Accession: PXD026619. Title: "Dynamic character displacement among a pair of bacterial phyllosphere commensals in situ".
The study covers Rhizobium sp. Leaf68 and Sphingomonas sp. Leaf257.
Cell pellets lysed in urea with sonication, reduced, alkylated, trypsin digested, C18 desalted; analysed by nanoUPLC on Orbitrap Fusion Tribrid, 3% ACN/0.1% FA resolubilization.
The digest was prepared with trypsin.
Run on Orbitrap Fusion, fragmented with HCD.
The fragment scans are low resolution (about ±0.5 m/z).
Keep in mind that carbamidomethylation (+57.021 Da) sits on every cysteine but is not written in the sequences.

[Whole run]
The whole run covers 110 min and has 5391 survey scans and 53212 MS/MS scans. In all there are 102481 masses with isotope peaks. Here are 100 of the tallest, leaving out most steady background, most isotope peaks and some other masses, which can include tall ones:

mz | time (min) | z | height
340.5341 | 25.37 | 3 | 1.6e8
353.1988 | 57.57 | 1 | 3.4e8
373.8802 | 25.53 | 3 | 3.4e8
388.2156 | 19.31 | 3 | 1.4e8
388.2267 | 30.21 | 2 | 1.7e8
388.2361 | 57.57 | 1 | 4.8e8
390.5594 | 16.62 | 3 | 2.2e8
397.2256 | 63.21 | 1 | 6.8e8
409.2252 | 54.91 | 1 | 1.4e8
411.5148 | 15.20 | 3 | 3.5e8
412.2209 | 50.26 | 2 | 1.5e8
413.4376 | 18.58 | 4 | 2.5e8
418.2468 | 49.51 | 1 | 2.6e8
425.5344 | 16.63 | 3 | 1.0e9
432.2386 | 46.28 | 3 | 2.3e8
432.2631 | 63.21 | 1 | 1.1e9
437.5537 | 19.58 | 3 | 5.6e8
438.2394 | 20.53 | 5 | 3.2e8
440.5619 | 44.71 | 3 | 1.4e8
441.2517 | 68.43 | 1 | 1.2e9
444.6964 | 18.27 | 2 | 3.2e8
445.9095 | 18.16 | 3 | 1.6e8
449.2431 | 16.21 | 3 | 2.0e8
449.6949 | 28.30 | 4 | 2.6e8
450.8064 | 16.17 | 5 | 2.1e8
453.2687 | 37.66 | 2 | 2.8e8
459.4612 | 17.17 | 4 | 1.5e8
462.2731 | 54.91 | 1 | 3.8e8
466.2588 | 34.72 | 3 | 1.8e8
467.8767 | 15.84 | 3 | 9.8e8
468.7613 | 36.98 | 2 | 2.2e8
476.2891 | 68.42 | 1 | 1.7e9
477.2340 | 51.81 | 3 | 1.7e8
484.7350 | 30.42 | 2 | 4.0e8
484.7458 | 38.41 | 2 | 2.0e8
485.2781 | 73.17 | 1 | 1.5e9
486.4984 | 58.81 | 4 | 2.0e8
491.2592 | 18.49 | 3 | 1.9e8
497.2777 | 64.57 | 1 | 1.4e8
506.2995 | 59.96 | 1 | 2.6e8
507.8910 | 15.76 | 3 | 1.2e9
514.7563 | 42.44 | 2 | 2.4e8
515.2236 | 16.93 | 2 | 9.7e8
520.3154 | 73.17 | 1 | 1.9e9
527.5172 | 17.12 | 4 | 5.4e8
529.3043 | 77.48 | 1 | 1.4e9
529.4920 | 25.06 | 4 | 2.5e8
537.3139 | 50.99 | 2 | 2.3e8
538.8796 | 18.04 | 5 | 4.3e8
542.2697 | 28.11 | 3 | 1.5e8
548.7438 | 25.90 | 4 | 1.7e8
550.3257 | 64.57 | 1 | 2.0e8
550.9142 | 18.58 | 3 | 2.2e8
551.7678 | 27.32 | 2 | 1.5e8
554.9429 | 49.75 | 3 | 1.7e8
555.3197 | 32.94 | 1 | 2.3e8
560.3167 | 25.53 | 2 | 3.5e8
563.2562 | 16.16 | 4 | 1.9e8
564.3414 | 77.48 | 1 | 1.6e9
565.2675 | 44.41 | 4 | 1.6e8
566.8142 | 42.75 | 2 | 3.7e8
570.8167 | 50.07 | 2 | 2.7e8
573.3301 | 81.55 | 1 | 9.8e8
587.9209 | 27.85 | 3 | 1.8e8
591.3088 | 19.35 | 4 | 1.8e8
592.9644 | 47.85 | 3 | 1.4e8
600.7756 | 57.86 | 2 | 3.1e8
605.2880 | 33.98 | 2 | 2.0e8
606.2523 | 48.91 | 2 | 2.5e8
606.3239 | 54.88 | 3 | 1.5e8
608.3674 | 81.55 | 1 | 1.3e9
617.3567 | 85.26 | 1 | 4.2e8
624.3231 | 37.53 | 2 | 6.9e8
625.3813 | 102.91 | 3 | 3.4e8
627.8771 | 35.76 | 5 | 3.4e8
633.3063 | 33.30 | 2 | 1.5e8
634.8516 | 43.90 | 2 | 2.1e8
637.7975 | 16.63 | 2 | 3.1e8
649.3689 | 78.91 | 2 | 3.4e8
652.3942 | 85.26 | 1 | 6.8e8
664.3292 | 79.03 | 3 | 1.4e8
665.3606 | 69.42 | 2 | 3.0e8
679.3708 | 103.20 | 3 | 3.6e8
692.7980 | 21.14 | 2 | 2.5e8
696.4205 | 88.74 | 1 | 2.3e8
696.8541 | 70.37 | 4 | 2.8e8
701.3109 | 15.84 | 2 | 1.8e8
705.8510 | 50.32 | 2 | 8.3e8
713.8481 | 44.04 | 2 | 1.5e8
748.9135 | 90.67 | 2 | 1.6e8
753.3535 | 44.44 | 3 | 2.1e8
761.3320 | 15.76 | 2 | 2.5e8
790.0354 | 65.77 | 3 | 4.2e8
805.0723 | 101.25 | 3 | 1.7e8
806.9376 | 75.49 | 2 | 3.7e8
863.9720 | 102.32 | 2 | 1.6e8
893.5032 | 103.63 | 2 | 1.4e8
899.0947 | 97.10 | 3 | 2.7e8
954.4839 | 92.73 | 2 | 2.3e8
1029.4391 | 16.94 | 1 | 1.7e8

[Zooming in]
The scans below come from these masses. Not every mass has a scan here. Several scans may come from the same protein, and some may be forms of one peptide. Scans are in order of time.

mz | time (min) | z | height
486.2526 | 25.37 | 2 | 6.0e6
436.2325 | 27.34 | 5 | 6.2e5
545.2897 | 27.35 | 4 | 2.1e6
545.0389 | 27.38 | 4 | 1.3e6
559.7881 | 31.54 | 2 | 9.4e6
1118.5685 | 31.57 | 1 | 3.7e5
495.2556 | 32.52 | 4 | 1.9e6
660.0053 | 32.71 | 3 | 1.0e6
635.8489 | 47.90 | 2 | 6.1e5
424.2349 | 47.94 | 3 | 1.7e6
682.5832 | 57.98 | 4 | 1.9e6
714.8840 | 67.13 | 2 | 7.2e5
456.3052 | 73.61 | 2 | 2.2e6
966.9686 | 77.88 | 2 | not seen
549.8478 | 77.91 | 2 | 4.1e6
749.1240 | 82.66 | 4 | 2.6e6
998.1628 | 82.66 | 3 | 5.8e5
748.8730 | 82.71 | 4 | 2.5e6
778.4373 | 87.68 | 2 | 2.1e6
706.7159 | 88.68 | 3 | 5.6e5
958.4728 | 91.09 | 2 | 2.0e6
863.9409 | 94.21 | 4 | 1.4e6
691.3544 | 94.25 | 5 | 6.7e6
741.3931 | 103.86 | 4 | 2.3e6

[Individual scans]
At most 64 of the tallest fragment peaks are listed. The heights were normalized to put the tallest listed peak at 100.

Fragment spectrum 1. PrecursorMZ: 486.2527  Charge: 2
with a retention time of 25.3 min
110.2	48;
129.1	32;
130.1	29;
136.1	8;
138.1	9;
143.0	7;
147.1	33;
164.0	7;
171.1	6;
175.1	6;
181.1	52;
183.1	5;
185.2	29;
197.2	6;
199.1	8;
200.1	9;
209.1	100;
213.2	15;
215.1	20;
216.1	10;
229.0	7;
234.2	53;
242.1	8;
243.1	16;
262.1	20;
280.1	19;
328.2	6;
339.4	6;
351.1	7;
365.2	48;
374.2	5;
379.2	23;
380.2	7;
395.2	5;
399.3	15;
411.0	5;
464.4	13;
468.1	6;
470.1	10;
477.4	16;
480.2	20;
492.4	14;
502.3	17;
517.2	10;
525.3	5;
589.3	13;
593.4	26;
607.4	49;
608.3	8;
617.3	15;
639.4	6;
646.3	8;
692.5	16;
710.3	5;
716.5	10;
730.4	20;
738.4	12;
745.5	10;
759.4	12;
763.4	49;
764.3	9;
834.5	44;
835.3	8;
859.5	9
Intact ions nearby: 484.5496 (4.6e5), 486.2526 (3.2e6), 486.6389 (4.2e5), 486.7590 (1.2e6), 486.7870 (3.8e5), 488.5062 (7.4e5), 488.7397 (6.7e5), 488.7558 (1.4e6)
Labelled peaks: 147.1 y(1) +K, 234.2 y(2) +S, 365.2 y(3) +M, 480.2 y(4) +D, 593.4 y(5) +L, 692.5 y(6) +V, 763.4 y(7) +A, 834.5 y(8) +A, 209.1 b(2) +HA, 280.1 b(3) +A, 379.2 b(4) +V, 492.4 b(5) +L, 607.4 b(6) +D, 738.4 b(7) +M, 129.1 y(1)-H2O, 745.5 y(7)-H2O, 262.1 b(3)-H2O, 589.3 b(6)-H2O, 181.1 a(2), 710.3 a(7), 477.4 precursor-H2O 2+, 380.2 b(4) isotope, 608.3 b(6) isotope, 764.3 y(7) isotope, 835.3 y(8) isotope
Best candidate: HAAVLDMSK 99%
From: GatB/YqeY domain-containing protein (N4G62_05340, A0ABU5LND3, Sphingomonas sanguinis)

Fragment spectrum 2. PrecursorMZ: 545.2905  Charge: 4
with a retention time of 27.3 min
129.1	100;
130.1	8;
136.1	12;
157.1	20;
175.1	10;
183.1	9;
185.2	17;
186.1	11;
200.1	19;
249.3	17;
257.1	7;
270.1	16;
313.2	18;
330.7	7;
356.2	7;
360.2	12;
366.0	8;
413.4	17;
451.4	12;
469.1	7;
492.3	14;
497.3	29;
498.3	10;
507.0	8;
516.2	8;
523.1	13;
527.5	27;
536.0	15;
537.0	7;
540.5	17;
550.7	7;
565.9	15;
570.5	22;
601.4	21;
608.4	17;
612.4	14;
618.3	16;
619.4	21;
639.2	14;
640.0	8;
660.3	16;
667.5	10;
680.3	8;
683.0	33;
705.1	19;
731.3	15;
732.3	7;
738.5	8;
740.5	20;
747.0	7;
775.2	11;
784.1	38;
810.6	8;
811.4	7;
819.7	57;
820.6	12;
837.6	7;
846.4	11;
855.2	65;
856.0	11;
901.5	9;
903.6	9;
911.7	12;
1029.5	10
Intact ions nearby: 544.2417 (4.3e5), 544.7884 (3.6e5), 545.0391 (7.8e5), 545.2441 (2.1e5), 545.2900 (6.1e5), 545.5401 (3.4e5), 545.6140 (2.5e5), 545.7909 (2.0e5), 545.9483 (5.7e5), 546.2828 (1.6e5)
Labelled peaks: 175.1 y(1) +R, 360.2 y(3) +AN, 497.3 y(4) +H, 249.3 y(4) 2+, 660.3 y(5) +Y, 330.7 y(5) 2+, 731.3 y(6) +A, 901.5 y(8) +GL, 1029.5 y(9) +Q, 550.7 y(10) 2+ +A, 619.4 y(11) 2+ +H, 705.1 y(13) 2+ +GN, 740.5 y(14) 2+ +A, 784.1 y(15) 2+ +S, 819.7 y(16) 2+ +A, 855.2 y(17) 2+ +A, 911.7 y(18) 2+ +I, 200.1 b(2) +AK, 257.1 b(3) +G, 129.1 b(3) 2+, 356.2 b(4) +V, 667.5 b(15) 2+, 157.1 y(1)-H2O, 183.1 b(2)-NH3, 565.9 b(13)-H2O 2+, 451.4 y(8) 2+ or y(12) 3+, 136.1 Y immonium, 498.3 y(4) isotope, 732.3 y(6) isotope
Best candidate: AKGVIAASAGNHAQGLAYHANR selected as M+1 99%
From: Threonine ammonia-lyase (HKX05_07810, A0A7Y7QSK1, Sphingomonas sanguinis)

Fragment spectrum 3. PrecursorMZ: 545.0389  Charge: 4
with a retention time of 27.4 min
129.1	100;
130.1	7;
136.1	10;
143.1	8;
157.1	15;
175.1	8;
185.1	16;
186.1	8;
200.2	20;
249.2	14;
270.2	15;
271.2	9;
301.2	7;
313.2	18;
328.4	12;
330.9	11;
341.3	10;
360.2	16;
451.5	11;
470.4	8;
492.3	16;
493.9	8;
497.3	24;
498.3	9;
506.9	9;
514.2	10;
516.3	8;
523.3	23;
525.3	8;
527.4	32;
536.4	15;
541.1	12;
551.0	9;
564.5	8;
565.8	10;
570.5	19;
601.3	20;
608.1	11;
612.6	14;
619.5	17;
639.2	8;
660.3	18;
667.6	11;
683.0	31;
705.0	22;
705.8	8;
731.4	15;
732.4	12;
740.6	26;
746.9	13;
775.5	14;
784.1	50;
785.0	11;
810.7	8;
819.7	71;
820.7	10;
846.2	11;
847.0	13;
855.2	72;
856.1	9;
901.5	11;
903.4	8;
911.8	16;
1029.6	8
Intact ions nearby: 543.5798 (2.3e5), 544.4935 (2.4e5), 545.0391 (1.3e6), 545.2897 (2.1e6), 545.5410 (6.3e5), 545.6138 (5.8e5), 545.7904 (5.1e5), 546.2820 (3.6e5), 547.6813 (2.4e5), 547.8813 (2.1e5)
Labelled peaks: 175.1 y(1) +R, 360.2 y(3) +AN, 497.3 y(4) +H, 249.2 y(4) 2+, 660.3 y(5) +Y, 330.9 y(5) 2+, 731.4 y(6) +A, 901.5 y(8) +GL, 1029.6 y(9) +Q, 551.0 y(10) 2+ +A, 619.5 y(11) 2+ +H, 705.0 y(13) 2+ +GN, 740.6 y(14) 2+ +A, 784.1 y(15) 2+ +S, 819.7 y(16) 2+ +A, 855.2 y(17) 2+ +A, 911.8 y(18) 2+ +I, 200.2 b(2) +AK, 129.1 b(3) 2+ +G, 639.2 b(14) 2+, 565.8 b(13)-H2O 2+, 523.3 b(6)-NH3 or y(15) 3+, 136.1 Y immonium, 498.3 y(4) isotope
Best candidate: AKGVIAASAGNHAQGLAYHANR 99%
From: Threonine ammonia-lyase (HKX05_07810, A0A7Y7QSK1, Sphingomonas sanguinis)

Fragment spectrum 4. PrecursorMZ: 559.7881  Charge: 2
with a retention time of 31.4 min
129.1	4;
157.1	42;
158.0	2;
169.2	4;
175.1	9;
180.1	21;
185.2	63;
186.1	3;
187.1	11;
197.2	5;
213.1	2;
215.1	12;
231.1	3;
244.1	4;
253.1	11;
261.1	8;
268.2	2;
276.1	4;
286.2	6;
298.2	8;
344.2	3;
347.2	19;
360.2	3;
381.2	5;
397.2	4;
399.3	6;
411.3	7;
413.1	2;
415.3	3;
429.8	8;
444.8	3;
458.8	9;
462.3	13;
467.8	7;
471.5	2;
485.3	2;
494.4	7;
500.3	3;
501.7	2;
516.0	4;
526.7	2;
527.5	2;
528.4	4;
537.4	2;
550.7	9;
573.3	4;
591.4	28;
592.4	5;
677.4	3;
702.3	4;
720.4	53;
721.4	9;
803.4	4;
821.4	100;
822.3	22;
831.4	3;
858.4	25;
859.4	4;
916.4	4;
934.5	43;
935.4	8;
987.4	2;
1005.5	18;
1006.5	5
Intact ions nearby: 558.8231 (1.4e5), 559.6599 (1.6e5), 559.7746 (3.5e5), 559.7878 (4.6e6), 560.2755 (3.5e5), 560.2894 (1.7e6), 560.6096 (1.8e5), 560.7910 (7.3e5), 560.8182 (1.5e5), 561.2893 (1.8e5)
Labelled peaks: 175.1 y(1) +R, 276.1 y(2) +T, 347.2 y(3) +A, 462.3 y(4) +D, 591.4 y(5) +E, 720.4 y(6) +E, 821.4 y(7) +T, 411.3 y(7) 2+, 934.5 y(8) +I, 467.8 y(8) 2+, 1005.5 y(9) +A, 185.2 b(2) +IA, 298.2 b(3) +I, 399.3 b(4) +T, 528.4 b(5) +E, 573.3 y(5)-H2O, 702.3 y(6)-H2O, 803.4 y(7)-H2O, 458.8 y(8)-H2O 2+, 987.4 y(9)-H2O, 381.2 b(4)-H2O, 500.3 a(5), 157.1 a(2) or y(1)-H2O, 550.7 precursor-H2O 2+, 592.4 y(5) isotope, 721.4 y(6) isotope, 822.3 y(7) isotope, 935.4 y(8) isotope, 1006.5 y(9) isotope
Best candidate: IAITEEDATR 99%
From: Aspartyl/glutamyl-tRNA(Asn/Gln) amidotransferase subunit C (gatC, A0A147J494, Sphingomonas sanguinis)

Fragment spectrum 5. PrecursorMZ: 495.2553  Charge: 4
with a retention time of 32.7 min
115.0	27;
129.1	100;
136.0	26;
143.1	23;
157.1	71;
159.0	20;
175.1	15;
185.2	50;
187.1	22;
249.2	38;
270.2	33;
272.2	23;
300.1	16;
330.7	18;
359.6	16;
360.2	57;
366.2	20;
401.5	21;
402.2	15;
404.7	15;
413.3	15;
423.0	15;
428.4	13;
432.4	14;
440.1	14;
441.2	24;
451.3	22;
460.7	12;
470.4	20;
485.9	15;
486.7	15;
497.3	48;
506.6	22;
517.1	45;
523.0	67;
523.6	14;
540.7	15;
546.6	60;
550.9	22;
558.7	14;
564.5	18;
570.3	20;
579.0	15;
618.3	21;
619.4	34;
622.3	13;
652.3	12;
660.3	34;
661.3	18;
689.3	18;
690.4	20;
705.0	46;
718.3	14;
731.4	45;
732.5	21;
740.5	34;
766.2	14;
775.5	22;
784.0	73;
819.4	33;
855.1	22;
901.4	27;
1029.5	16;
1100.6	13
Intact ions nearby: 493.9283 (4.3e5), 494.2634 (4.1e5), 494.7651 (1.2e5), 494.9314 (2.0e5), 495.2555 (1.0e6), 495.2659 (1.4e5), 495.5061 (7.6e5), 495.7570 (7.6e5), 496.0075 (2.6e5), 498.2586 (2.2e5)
Against scan 3, this peptide measures about 199.13 Da lighter. Recurring here: scan 3's y(9), y(10) 2+, y(11) 2+, y(13) 2+, y(14) 2+, y(15) 2+, y(16) 2+ and y(17) 2+.
Labelled peaks: 175.1 y(1) +R, 360.2 y(3) +AN, 497.3 y(4) +H, 249.2 y(4) 2+, 660.3 y(5) +Y, 330.7 y(5) 2+, 731.4 y(6) +A, 366.2 y(6) 2+, 423.0 y(7) 2+ +L, 901.4 y(8) +G, 1029.5 y(9) +Q, 1100.6 y(10) +A, 550.9 y(10) 2+, 619.4 y(11) 2+ +H, 705.0 y(13) 2+ +GN, 740.5 y(14) 2+ +A, 784.0 y(15) 2+ +S, 523.0 y(15) 3+, 819.4 y(16) 2+ +A, 546.6 y(16) 3+, 855.1 y(17) 2+ +A, 157.1 b(2) +GV, 270.2 b(3) +I, 570.3 b(7), 440.1 b(10) 2+ +GNH, 272.2 y(2)-NH3, 129.1 a(2), 451.3 y(8) 2+ or y(12) 3+, 136.0 Y immonium, 661.3 y(5) isotope, 732.5 y(6) isotope
Best candidate: GVIAASAGNHAQGLAYHANR 99%
From: Threonine ammonia-lyase (HKX05_07810, A0A7Y7QSK1, Sphingomonas sanguinis)

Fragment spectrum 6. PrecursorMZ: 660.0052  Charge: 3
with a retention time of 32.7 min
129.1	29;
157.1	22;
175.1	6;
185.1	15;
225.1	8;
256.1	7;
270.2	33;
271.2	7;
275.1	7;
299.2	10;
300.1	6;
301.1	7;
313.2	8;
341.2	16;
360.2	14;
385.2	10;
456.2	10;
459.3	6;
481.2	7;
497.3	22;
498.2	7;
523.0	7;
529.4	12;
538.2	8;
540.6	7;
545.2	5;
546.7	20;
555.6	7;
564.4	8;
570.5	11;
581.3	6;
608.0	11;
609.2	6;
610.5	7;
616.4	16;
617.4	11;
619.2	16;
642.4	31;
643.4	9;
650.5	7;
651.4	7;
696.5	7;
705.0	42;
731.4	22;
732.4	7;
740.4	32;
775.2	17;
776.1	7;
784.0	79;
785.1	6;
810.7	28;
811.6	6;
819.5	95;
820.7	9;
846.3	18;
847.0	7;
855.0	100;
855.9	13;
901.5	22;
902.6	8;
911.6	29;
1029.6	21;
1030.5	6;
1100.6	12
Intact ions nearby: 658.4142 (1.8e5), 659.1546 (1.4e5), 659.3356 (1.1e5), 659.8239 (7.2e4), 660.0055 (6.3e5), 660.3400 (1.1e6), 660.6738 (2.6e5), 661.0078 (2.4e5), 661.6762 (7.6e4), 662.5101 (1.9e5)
Same neutral mass as scan 5, at another charge and at about the same time. Shared peaks include that scan's y(10), y(11) 2+, y(13) 2+, y(14) 2+, y(15) 2+, y(16) 2+, y(16) 3+ and y(17) 2+.
Labelled peaks: 175.1 y(1) +R, 360.2 y(3) +AN, 497.3 y(4) +H, 731.4 y(6) +AY, 901.5 y(8) +GL, 1029.6 y(9) +Q, 1100.6 y(10) +A, 619.2 y(11) 2+ +H, 705.0 y(13) 2+ +GN, 740.4 y(14) 2+ +A, 784.0 y(15) 2+ +S, 819.5 y(16) 2+ +A, 546.7 y(16) 3+, 855.0 y(17) 2+ +A, 911.6 y(18) 2+ +I, 608.0 y(18) 3+, 157.1 b(2) +GV, 270.2 b(3) +I, 341.2 b(4) +A, 642.4 y(5)-H2O, 481.2 b(6)-H2O, 129.1 a(2), 313.2 a(4), 570.5 y(17) 3+ or b(7), 498.2 y(4) isotope, 643.4 y(5)-H2O isotope, 1030.5 y(9) isotope
Best candidate: GVIAASAGNHAQGLAYHANR 99%
From: Threonine ammonia-lyase (HKX05_07810, A0A7Y7QSK1, Sphingomonas sanguinis)

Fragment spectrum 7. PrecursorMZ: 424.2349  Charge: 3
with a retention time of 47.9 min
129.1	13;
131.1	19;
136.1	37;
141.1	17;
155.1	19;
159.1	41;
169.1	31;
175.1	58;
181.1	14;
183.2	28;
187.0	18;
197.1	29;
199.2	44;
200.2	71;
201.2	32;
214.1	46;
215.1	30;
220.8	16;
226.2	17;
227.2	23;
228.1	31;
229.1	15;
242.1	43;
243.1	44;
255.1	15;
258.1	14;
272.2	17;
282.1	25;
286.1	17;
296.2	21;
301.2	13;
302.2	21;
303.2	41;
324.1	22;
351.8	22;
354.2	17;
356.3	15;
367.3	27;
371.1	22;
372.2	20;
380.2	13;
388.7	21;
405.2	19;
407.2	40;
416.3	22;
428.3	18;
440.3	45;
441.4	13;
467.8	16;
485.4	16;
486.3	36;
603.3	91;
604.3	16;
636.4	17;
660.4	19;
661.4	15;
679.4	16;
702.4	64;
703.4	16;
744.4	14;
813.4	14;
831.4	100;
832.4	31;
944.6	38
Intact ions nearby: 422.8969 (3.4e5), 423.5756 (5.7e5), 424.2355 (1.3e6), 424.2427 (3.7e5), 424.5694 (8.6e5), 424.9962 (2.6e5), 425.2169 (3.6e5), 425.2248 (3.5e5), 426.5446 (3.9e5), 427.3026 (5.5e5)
Labelled peaks: 175.1 y(1) +R, 303.2 y(2) +Q, 603.3 y(4) +YH, 302.2 y(4) 2+, 702.4 y(5) +V, 351.8 y(5) 2+, 831.4 y(6) +E, 944.6 y(7) +I, 214.1 b(2) +VN, 197.1 b(2)-NH3, 220.8 y(3) 2+ or b(4) 2+, 407.2 b(7)-H2O 2+ or y(6)-H2O 2+, 416.3 y(6) 2+ or b(7) 2+, 440.3 y(3) or b(4), 813.4 y(6)-H2O or b(7)-H2O, 136.1 Y immonium, 604.3 y(4) isotope, 703.4 y(5) isotope, 832.4 y(6) isotope
Best candidate: VNIIEVYHQR 99%
From: Threonine ammonia-lyase (HKX05_07810, A0A7Y7QSK1, Sphingomonas sanguinis)

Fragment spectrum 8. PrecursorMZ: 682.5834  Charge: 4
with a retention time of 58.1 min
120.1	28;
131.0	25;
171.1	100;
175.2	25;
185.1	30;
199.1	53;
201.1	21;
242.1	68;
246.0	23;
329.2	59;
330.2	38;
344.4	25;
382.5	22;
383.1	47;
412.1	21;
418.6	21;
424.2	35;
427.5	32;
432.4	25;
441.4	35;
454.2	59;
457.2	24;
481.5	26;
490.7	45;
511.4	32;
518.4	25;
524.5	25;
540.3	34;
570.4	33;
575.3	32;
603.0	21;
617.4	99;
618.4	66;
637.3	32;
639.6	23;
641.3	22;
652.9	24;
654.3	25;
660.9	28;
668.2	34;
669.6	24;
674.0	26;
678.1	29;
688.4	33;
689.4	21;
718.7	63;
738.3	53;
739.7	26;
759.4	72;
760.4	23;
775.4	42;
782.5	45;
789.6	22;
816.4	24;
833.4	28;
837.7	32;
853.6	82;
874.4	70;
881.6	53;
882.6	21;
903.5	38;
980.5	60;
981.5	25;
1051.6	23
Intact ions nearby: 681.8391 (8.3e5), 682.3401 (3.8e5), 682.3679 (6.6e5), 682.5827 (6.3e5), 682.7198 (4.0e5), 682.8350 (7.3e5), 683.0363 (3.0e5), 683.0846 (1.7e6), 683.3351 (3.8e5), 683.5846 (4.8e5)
Labelled peaks: 175.2 y(1) +R, 246.0 y(2) +A, 383.1 y(3) +H, 454.2 y(4) +A, 617.4 y(5) +Y, 688.4 y(6) +A, 759.4 y(7) +A, 874.4 y(8) +D, 775.4 y(14) 2+, 199.1 b(2) +VV, 980.5 b(10), 490.7 b(10) 2+, 739.7 b(15) 2+, 171.1 a(2), 678.1 precursor-H2O 4+, 120.1 F immonium, 760.4 y(7) isotope, 981.5 b(10) isotope
Best candidate: VVQTEGHGATVVLEGDNFDAAYAHAR 99%
From: Threonine ammonia-lyase (HKX05_07810, A0A7Y7QSK1, Sphingomonas sanguinis)

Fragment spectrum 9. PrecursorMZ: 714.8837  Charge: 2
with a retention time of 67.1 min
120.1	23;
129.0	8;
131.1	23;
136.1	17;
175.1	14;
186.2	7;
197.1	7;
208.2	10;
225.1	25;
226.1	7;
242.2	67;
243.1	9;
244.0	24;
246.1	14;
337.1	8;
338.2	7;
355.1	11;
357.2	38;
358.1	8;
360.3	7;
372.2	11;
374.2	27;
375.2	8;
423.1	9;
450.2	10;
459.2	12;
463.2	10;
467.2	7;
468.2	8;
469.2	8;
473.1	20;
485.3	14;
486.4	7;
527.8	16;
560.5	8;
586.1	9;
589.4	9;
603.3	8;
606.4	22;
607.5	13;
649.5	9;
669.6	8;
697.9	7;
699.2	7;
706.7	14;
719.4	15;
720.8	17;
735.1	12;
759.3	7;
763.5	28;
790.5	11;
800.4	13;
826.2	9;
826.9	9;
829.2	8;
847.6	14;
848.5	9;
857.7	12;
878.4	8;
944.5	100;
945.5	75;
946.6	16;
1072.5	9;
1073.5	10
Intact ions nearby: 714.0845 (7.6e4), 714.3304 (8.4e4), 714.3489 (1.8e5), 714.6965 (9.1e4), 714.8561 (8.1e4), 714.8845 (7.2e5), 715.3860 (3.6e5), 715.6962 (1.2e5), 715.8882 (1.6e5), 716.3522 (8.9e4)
Labelled peaks: 175.1 y(1) +R, 246.1 y(2) +A, 459.2 y(4) +NV, 606.4 y(5) +F, 719.4 y(6) +L, 360.3 y(6) 2+, 790.5 y(7) +A, 847.6 y(8) +G, 944.5 y(9) +P, 473.1 y(9) 2+, 1072.5 y(10) +Q, 242.2 b(2) +LQ, 357.2 b(3) +D, 485.3 b(4) +Q, 225.1 b(2)-NH3, 467.2 b(4)-H2O, 468.2 b(4)-NH3, 120.1 F immonium, 358.1 b(3) isotope, 848.5 y(8) isotope, 945.5 y(9) isotope
Best candidate: LQDQPGALFNVAR 99%
From: Threonine ammonia-lyase (HKX05_07810, A0A7Y7QSK1, Sphingomonas sanguinis)

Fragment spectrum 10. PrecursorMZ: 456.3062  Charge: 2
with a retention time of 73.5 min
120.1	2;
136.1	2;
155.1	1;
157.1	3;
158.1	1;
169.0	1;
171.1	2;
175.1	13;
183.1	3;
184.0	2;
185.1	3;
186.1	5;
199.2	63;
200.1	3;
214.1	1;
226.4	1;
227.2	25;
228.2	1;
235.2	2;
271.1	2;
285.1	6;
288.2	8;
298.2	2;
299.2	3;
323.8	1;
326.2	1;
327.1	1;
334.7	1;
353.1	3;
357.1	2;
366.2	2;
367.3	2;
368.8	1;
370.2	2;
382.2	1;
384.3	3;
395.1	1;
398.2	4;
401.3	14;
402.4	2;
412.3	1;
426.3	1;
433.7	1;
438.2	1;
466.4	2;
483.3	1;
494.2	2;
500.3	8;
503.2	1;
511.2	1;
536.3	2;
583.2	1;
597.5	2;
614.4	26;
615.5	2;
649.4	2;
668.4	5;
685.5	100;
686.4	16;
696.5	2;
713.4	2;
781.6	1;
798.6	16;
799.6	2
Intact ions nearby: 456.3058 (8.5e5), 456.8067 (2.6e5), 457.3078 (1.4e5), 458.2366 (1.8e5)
Labelled peaks: 175.1 y(1) +R, 288.2 y(2) +L, 401.3 y(3) +L, 500.3 y(4) +V, 614.4 y(5) +N, 685.5 y(6) +A, 798.6 y(7) +L, 227.2 b(2) +LL, 298.2 b(3) +A, 157.1 y(1)-H2O, 271.1 y(2)-NH3, 597.5 y(5)-NH3, 668.4 y(6)-NH3, 199.2 a(2), 402.4 y(3) isotope, 615.5 y(5) isotope, 686.4 y(6) isotope, 799.6 y(7) isotope
Best candidate: LLANVLLR 99%
From: Threonine ammonia-lyase (HKX05_07810, A0A7Y7QSK1, Sphingomonas sanguinis)

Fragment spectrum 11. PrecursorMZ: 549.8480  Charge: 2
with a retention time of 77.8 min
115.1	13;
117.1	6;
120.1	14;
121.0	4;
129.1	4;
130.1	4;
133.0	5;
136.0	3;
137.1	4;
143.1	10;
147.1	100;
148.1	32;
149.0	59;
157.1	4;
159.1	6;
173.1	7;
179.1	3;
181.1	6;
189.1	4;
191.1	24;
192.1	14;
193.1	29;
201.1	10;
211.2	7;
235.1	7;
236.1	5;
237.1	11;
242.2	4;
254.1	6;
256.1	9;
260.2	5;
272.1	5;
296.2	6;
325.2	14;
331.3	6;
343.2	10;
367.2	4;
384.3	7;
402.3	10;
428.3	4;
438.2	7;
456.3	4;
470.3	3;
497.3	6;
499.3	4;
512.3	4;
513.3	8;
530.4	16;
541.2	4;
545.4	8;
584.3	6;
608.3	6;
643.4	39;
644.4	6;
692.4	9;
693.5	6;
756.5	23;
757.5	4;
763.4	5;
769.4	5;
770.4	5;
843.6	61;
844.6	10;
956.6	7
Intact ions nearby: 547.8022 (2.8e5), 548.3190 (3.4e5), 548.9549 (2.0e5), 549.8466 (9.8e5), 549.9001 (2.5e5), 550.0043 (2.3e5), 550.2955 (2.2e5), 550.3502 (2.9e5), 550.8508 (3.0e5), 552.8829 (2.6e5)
Labelled peaks: 147.1 y(1) +K, 260.2 y(2) +I, 331.3 y(3) +A, 402.3 y(4) +A, 530.4 y(5) +Q, 643.4 y(6) +I, 756.5 y(7) +L, 843.6 y(8) +S, 956.6 y(9) +I, 143.1 b(2) +AA, 256.1 b(3) +I, 343.2 b(4) +S, 456.3 b(5) +L, 129.1 y(1)-H2O, 242.2 y(2)-H2O, 384.3 y(4)-H2O, 512.3 y(5)-H2O, 513.3 y(5)-NH3, 325.2 b(4)-H2O, 438.2 b(5)-H2O, 115.1 a(2), 428.3 a(5), 644.4 y(6) isotope, 757.5 y(7) isotope, 844.6 y(8) isotope
Best candidate: AAISLIQAAIK 99%
From: GatB/YqeY domain-containing protein (N4G62_05340, A0ABU5LND3, Sphingomonas sanguinis)

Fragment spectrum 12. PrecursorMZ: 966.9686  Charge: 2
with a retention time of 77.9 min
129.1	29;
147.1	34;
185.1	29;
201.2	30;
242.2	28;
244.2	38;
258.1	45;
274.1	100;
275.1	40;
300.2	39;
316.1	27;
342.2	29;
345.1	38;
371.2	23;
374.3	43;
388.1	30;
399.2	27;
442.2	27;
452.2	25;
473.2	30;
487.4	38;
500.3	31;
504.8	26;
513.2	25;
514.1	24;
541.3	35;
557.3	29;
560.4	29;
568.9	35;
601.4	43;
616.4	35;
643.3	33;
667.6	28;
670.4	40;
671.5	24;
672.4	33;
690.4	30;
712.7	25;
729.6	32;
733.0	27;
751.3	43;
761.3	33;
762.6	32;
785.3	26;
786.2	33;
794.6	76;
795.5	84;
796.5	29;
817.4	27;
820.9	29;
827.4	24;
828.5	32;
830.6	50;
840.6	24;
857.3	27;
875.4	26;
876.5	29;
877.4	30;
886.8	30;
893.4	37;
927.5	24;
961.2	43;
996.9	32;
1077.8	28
Labelled peaks: 147.1 y(1) +K, 388.1 y(3) +LQ, 487.4 y(4) +V, 616.4 y(5) +E, 729.6 y(6) +I, 828.5 y(7) +V, 927.5 y(8) +V, 794.6 y(14) 2+, 274.1 b(3) +TGD, 345.1 b(4) +A, 442.2 b(5) +P, 513.2 b(6) +A, 129.1 y(1)-H2O, 371.2 y(3)-NH3
Best candidate: TGDAPADDDM[Oxidation]VVIEVLQK selected as M+1 99%
From: GatB/YqeY domain-containing protein (N4G62_05340, A0ABU5LND3, Sphingomonas sanguinis)

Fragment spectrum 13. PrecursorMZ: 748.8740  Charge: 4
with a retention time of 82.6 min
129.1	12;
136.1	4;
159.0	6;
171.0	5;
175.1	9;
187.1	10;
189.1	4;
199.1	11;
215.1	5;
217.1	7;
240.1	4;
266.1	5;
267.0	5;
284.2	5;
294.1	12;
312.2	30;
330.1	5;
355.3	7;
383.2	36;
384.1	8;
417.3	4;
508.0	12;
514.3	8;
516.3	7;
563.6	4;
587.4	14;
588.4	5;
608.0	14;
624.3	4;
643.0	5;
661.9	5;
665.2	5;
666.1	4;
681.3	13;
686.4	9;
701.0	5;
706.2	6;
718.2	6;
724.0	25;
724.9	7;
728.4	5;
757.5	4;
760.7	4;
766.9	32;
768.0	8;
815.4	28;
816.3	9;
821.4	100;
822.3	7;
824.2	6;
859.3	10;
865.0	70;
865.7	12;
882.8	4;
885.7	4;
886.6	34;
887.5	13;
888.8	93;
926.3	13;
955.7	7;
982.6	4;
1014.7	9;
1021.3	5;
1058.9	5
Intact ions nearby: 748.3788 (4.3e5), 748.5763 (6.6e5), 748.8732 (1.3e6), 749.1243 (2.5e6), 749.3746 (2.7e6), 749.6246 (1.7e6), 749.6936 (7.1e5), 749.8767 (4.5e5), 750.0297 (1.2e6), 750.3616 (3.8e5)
Labelled peaks: 175.1 y(1) +R, 417.3 y(3) +IE, 516.3 y(4) +V, 587.4 y(5) +A, 294.1 y(5) 2+, 686.4 y(6) +V, 815.4 y(7) +E, 1014.7 y(9) +KA, 508.0 y(9) 2+, 608.0 y(11) 2+ +AE, 701.0 y(13) 2+ +AD, 757.5 y(14) 2+ +L, 1021.3 y(19) 2+, 681.3 y(19) 3+, 724.0 y(20) 3+ +Q, 766.9 y(21) 3+ +E, 821.4 y(22) 3+ +Y, 865.0 y(23) 3+ +M, 888.8 y(24) 3+ +A, 926.3 y(25) 3+ +I, 217.1 b(2) +ES, 330.1 b(3) +I, 199.1 b(2)-H2O, 312.2 b(3)-H2O, 383.2 b(4)-H2O, 514.3 b(5)-H2O, 189.1 a(2), 136.1 Y immonium, 384.1 b(4)-H2O isotope, 588.4 y(5) isotope, 816.3 y(7) isotope
Best candidate: ESIAMYEQGGRQELADAEKAEVAVIER 99%
From: GatB/YqeY domain-containing protein (N4G62_05340, A0ABU5LND3, Sphingomonas sanguinis)

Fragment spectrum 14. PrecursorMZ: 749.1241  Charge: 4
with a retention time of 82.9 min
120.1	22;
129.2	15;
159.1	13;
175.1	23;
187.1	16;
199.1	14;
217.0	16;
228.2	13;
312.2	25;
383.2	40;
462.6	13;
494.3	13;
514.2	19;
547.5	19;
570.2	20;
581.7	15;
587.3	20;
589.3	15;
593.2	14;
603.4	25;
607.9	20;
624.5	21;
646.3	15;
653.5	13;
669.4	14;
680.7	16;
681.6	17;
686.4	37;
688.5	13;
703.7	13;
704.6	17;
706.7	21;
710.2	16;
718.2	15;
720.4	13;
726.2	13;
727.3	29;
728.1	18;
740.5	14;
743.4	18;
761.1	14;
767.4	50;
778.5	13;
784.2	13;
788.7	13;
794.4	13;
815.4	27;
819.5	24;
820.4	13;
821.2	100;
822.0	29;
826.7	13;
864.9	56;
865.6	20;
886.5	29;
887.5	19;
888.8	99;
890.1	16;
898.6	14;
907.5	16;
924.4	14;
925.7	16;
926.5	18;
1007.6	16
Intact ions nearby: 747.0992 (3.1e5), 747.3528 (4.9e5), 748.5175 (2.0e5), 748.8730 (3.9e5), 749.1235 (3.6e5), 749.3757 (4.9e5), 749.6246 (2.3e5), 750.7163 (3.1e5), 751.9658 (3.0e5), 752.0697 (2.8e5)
Labelled peaks: 175.1 y(1) +R, 587.3 y(5), 686.4 y(6) +V, 815.4 y(7) +E, 886.5 y(8) +A, 607.9 y(11) 2+ +AEK, 822.0 y(15) 2+, 821.2 y(22) 3+, 864.9 y(23) 3+ +M, 888.8 y(24) 3+ +A, 217.0 b(2) +ES, 740.5 b(13) 2+, 890.1 b(16) 2+ +LAD, 925.7 b(17) 2+ +A, 383.2 b(4)-H2O, 514.2 b(5)-H2O, 887.5 y(8) isotope
Best candidate: ESIAMYEQGGRQELADAEKAEVAVIER selected as M+1 99%
From: GatB/YqeY domain-containing protein (N4G62_05340, A0ABU5LND3, Sphingomonas sanguinis)

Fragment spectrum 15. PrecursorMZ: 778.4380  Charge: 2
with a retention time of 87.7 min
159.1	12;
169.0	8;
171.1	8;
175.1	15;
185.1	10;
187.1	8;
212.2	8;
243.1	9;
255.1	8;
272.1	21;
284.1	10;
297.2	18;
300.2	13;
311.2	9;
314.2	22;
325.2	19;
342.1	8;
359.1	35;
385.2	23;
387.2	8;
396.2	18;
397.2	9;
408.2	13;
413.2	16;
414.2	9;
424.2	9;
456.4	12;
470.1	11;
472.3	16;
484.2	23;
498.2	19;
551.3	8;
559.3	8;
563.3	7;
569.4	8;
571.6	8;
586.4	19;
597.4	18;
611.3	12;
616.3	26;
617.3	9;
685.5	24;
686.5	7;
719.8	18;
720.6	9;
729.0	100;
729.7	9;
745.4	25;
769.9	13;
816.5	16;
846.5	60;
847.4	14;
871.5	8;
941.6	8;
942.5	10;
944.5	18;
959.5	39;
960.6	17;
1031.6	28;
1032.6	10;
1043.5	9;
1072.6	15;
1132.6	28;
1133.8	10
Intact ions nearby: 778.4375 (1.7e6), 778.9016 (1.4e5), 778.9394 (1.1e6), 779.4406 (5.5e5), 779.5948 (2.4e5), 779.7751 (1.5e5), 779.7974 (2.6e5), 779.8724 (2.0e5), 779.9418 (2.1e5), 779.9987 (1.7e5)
Labelled peaks: 175.1 y(1) +R, 387.2 y(3) +LV, 586.4 y(5) +AQ, 685.5 y(6) +V, 816.5 y(7) +M, 944.5 y(8) +Q, 1031.6 y(9) +S, 1132.6 y(10) +T, 729.0 y(14) 2+, 311.2 b(4), 424.2 b(5) +L, 871.5 b(9), 169.0 a(2), 396.2 a(5), 942.5 a(10), 686.5 y(6) isotope, 1032.6 y(9) isotope, 1133.8 y(10) isotope
Best candidate: VPGGLTSQMVAQLVR 99%
From: Threonine ammonia-lyase (HKX05_07810, A0A7Y7QSK1, Sphingomonas sanguinis)

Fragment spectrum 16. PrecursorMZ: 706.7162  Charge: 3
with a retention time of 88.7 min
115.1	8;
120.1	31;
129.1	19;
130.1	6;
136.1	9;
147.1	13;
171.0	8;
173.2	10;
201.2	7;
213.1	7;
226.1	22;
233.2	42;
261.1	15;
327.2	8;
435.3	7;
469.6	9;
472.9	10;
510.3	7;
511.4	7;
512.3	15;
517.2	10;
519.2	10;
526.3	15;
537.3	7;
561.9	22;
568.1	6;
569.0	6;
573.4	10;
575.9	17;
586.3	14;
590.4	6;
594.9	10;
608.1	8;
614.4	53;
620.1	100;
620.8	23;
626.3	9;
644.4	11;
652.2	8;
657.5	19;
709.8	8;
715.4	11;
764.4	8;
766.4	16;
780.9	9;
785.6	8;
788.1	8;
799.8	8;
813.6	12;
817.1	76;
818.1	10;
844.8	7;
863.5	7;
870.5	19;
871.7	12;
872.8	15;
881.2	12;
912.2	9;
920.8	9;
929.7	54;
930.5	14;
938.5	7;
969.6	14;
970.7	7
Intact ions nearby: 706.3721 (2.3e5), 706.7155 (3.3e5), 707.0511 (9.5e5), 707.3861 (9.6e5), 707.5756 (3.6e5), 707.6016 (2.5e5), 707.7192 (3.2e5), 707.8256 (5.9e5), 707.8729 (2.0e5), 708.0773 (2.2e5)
Labelled peaks: 147.1 y(1) +K, 573.4 y(5), 644.4 y(6) +A, 715.4 y(7) +A, 472.9 y(9) 2+ +TK, 537.3 y(10) 2+ +E, 594.9 y(11) 2+ +D, 709.8 y(13) 2+ +TE, 766.4 y(14) 2+ +L, 817.1 y(15) 2+ +T, 881.2 y(16) 2+ +Q, 929.7 y(17) 2+ +P, 620.1 y(17) 3+, 261.1 b(2) +FL, 129.1 y(1)-H2O, 626.3 y(6)-H2O, 764.4 b(14)-H2O 2+, 233.2 a(2), 120.1 F immonium
Best candidate: FLPQTLTEDETKAAIEAIK 99%
From: GatB/YqeY domain-containing protein (N4G62_05340, A0ABU5LND3, Sphingomonas sanguinis)

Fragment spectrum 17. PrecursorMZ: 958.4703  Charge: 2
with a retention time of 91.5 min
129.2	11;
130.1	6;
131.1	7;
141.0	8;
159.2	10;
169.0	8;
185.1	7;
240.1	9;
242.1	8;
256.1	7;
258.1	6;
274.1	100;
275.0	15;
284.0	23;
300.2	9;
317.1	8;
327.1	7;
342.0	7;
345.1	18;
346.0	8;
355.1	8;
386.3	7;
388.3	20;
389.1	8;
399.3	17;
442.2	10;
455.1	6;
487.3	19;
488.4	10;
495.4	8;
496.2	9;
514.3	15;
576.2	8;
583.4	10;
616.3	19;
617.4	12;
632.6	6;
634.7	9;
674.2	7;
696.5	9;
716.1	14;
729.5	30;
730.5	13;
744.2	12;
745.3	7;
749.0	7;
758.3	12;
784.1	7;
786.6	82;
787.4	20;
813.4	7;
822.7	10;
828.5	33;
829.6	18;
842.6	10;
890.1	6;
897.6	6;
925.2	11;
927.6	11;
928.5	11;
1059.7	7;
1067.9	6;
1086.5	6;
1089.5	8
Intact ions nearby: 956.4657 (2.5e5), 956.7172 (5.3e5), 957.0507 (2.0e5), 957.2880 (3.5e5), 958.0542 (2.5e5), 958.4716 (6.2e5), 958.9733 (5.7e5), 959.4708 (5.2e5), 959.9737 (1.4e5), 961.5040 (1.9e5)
Labelled peaks: 388.3 y(3) +LQK, 487.3 y(4) +V, 616.3 y(5) +E, 729.5 y(6) +I, 828.5 y(7) +V, 927.6 y(8) +V, 786.6 y(14) 2+, 159.2 b(2) +TG, 274.1 b(3) +D, 345.1 b(4) +A, 442.2 b(5) +P, 258.1 y(2)-NH3, 141.0 b(2)-H2O, 256.1 b(3)-H2O, 327.1 b(4)-H2O, 496.2 b(6)-NH3, 131.1 a(2), 317.1 a(4), 730.5 y(6) isotope, 829.6 y(7) isotope
Best candidate: TGDAPADDDMVVIEVLQK 99%
From: GatB/YqeY domain-containing protein (N4G62_05340, A0ABU5LND3, Sphingomonas sanguinis)

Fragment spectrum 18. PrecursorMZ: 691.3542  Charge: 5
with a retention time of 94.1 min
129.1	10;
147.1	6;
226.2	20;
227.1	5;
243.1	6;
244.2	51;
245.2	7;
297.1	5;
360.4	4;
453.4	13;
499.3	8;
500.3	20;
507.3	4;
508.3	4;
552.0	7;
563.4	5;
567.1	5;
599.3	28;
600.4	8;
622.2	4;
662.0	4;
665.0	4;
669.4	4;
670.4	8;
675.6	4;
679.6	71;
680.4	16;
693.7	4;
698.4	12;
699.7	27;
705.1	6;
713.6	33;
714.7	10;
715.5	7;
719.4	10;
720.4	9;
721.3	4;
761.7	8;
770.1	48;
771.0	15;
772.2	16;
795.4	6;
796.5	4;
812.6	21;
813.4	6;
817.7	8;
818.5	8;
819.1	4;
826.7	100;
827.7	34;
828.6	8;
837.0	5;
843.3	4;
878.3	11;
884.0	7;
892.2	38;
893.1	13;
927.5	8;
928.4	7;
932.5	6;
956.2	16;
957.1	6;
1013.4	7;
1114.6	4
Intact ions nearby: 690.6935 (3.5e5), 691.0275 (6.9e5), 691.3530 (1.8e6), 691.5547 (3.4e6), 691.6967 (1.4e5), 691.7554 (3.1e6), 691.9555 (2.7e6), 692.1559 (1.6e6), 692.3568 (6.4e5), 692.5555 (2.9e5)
Labelled peaks: 147.1 y(1) +K, 244.2 y(2) +P, 932.5 y(8), 679.6 y(12) 2+, 772.2 y(14) 2+ +NA, 500.3 b(4), 599.3 b(5) +V, 698.4 b(6) +V, 812.6 b(7) +N, 927.5 b(8) +D, 713.6 b(13) 2+, 770.1 b(14) 2+ +L, 826.7 b(15) 2+ +L, 892.2 b(16) 2+ +M, 956.2 b(17) 2+ +Q, 699.7 b(19) 3+ +NA, 129.1 y(1)-H2O, 226.2 y(2)-H2O, 1114.6 y(10)-H2O, 600.4 b(5) isotope
Best candidate: LRDDVVNDGGIRDLLMQNAPQAEHGFFTVPK 99%
From: Aspartyl/glutamyl-tRNA(Asn/Gln) amidotransferase subunit C (gatC, A0A147J494, Sphingomonas sanguinis)

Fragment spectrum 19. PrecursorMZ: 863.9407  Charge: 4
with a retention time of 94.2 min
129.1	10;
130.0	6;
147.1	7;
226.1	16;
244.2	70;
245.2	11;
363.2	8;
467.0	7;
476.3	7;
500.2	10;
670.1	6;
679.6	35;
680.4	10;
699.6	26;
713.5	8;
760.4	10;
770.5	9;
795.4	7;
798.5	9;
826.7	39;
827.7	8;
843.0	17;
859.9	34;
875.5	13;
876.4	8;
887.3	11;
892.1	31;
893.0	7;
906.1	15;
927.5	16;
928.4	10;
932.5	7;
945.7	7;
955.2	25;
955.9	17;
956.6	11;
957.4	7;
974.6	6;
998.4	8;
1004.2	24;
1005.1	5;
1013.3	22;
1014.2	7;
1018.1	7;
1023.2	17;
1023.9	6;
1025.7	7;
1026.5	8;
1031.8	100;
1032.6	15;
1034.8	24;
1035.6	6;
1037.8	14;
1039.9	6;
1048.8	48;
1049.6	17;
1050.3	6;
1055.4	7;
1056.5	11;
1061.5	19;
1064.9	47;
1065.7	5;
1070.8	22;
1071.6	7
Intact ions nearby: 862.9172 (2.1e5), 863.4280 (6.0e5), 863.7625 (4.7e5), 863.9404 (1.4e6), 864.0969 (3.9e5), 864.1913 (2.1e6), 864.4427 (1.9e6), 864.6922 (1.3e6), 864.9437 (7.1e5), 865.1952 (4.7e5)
The same neutral mass as scan 18, in a different charge state and at about the same time. Shared peaks include that scan's b(13) 2+, b(15) 2+, b(16) 2+, b(19) 3+, y(1), y(2), y(8) and y(12) 2+.
Labelled peaks: 147.1 y(1) +K, 244.2 y(2) +P, 932.5 y(8), 467.0 y(8) 2+, 1061.5 y(9) +E, 679.6 y(12) 2+ +PQA, 843.0 y(23) 3+, 500.2 b(4), 927.5 b(8), 713.5 b(13) 2+, 826.7 b(15) 2+ +LL, 892.1 b(16) 2+ +M, 1013.3 b(18) 2+ +QN, 1048.8 b(19) 2+ +A, 699.6 b(19) 3+, 798.5 b(22) 3+ +PQA, 906.1 b(25) 3+ +EHG, 955.2 b(26) 3+ +F, 1037.8 b(28) 3+ +FT, 1070.8 b(29) 3+ +V, 129.1 y(1)-H2O, 226.1 y(2)-H2O, 1004.2 b(18)-H2O 2+ or b(27) 3+, 928.4 b(8) isotope
Best candidate: LRDDVVNDGGIRDLLMQNAPQAEHGFFTVPK 99%
From: Aspartyl/glutamyl-tRNA(Asn/Gln) amidotransferase subunit C (gatC, A0A147J494, Sphingomonas sanguinis)

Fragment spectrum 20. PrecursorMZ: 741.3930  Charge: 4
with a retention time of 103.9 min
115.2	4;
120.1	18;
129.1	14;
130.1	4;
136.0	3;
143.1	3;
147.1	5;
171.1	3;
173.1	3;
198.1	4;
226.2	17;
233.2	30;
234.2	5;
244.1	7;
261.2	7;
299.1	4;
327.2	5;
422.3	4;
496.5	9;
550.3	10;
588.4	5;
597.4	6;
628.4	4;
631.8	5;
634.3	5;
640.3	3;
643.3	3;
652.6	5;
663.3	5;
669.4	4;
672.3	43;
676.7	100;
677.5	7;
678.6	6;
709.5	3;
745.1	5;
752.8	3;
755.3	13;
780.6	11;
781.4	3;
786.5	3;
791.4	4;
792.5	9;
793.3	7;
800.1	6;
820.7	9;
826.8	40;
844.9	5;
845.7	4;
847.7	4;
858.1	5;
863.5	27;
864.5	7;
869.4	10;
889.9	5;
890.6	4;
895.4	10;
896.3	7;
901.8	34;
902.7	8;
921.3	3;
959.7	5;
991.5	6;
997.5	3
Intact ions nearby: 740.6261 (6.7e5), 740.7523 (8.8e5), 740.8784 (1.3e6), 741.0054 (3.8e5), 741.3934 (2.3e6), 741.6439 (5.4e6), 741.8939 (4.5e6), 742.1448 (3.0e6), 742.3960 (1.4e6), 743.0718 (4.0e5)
Against scan 16, this peptide measures about 844.42 Da heavier. Shared peaks include that scan's y(1). Moved by the same mass, divided by the ion's charge: that scan's y(9) 2+ to 895.4 (y(18) 2+ here), y(10) 2+ to 959.7 (y(19) 2+ here), y(17) 3+ to 901.8 (y(26) 3+ here).
Labelled peaks: 147.1 y(1) +K, 422.3 y(4) +SGM, 550.3 y(6) +GA, 663.3 y(7) +I, 792.5 y(8) +E, 863.5 y(9) +A, 991.5 y(10) +K, 496.5 y(10) 2+, 709.5 y(14) 2+, 745.1 y(15) 2+ +A, 780.6 y(16) 2+ +A, 895.4 y(18) 2+ +TK, 959.7 y(19) 2+ +E, 755.3 y(22) 3+ +TED, 826.8 y(24) 3+ +TL, 869.4 y(25) 3+ +Q, 901.8 y(26) 3+ +P, 129.1 y(1)-H2O, 233.2 a(2), 820.7 y(24)-H2O 3+ or b(15)-H2O 2+, 120.1 F immonium, 864.5 y(9) isotope
Best candidate: FLPQTLTEDETKAAIEAIKAEIGASGMK 99%
From: GatB/YqeY domain-containing protein (N4G62_05340, A0ABU5LND3, Sphingomonas sanguinis)

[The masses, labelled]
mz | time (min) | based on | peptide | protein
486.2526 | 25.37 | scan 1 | HAAVLDMSK | GatB/YqeY domain-containing protein (A0ABU5LND3)
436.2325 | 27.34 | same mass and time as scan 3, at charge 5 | AKGVIAASAGNHAQGLAYHANR | Threonine ammonia-lyase (A0A7Y7QSK1)
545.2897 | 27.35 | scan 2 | AKGVIAASAGNHAQGLAYHANR selected as M+1 | Threonine ammonia-lyase (A0A7Y7QSK1)
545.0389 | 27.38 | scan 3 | AKGVIAASAGNHAQGLAYHANR | Threonine ammonia-lyase (A0A7Y7QSK1)
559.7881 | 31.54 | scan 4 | IAITEEDATR | gatC
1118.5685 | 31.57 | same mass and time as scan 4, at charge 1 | IAITEEDATR | gatC
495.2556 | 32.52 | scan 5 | GVIAASAGNHAQGLAYHANR | Threonine ammonia-lyase (A0A7Y7QSK1)
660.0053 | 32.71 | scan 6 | GVIAASAGNHAQGLAYHANR | Threonine ammonia-lyase (A0A7Y7QSK1)
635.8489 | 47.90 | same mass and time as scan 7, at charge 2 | VNIIEVYHQR | Threonine ammonia-lyase (A0A7Y7QSK1)
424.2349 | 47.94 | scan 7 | VNIIEVYHQR | Threonine ammonia-lyase (A0A7Y7QSK1)
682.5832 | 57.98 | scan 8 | VVQTEGHGATVVLEGDNFDAAYAHAR | Threonine ammonia-lyase (A0A7Y7QSK1)
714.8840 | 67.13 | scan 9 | LQDQPGALFNVAR | Threonine ammonia-lyase (A0A7Y7QSK1)
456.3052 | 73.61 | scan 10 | LLANVLLR | Threonine ammonia-lyase (A0A7Y7QSK1)
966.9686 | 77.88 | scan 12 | TGDAPADDDM[Oxidation]VVIEVLQK selected as M+1 | GatB/YqeY domain-containing protein (A0ABU5LND3)
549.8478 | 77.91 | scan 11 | AAISLIQAAIK | GatB/YqeY domain-containing protein (A0ABU5LND3)
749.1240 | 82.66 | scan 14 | ESIAMYEQGGRQELADAEKAEVAVIER selected as M+1 | GatB/YqeY domain-containing protein (A0ABU5LND3)
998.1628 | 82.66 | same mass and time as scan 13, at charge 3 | ESIAMYEQGGRQELADAEKAEVAVIER | GatB/YqeY domain-containing protein (A0ABU5LND3)
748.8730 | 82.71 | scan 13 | ESIAMYEQGGRQELADAEKAEVAVIER | GatB/YqeY domain-containing protein (A0ABU5LND3)
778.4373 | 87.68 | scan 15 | VPGGLTSQMVAQLVR | Threonine ammonia-lyase (A0A7Y7QSK1)
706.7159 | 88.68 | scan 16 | FLPQTLTEDETKAAIEAIK | GatB/YqeY domain-containing protein (A0ABU5LND3)
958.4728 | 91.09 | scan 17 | TGDAPADDDMVVIEVLQK | GatB/YqeY domain-containing protein (A0ABU5LND3)
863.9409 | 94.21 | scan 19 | LRDDVVNDGGIRDLLMQNAPQAEHGFFTVPK | gatC
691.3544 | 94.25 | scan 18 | LRDDVVNDGGIRDLLMQNAPQAEHGFFTVPK | gatC
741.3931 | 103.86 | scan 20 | FLPQTLTEDETKAAIEAIKAEIGASGMK | GatB/YqeY domain-containing protein (A0ABU5LND3)

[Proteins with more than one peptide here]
- Scans 1, 11, 12, 13, 14, 16, 17 and 20: 6 peptides of GatB/YqeY domain-containing protein (N4G62_05340, A0ABU5LND3, Sphingomonas sanguinis). These scans cover residues 23-33, 41-58, 65-119 and 132-140 of its 150 residues.
- Scans 2, 3, 5, 6, 7, 8, 9, 10 and 15: 7 peptides of Threonine ammonia-lyase (HKX05_07810, A0A7Y7QSK1, Sphingomonas sanguinis). These scans cover residues 84-105, 123-148, 249-263, 324-331, 346-358 and 365-374 of its 418 residues.
- Scans 4, 18 and 19: 2 peptides of Aspartyl/glutamyl-tRNA(Asn/Gln) amidotransferase subunit C (gatC, A0A147J494, Sphingomonas sanguinis). These scans cover residues 17-26 and 62-92 of its 95 residues.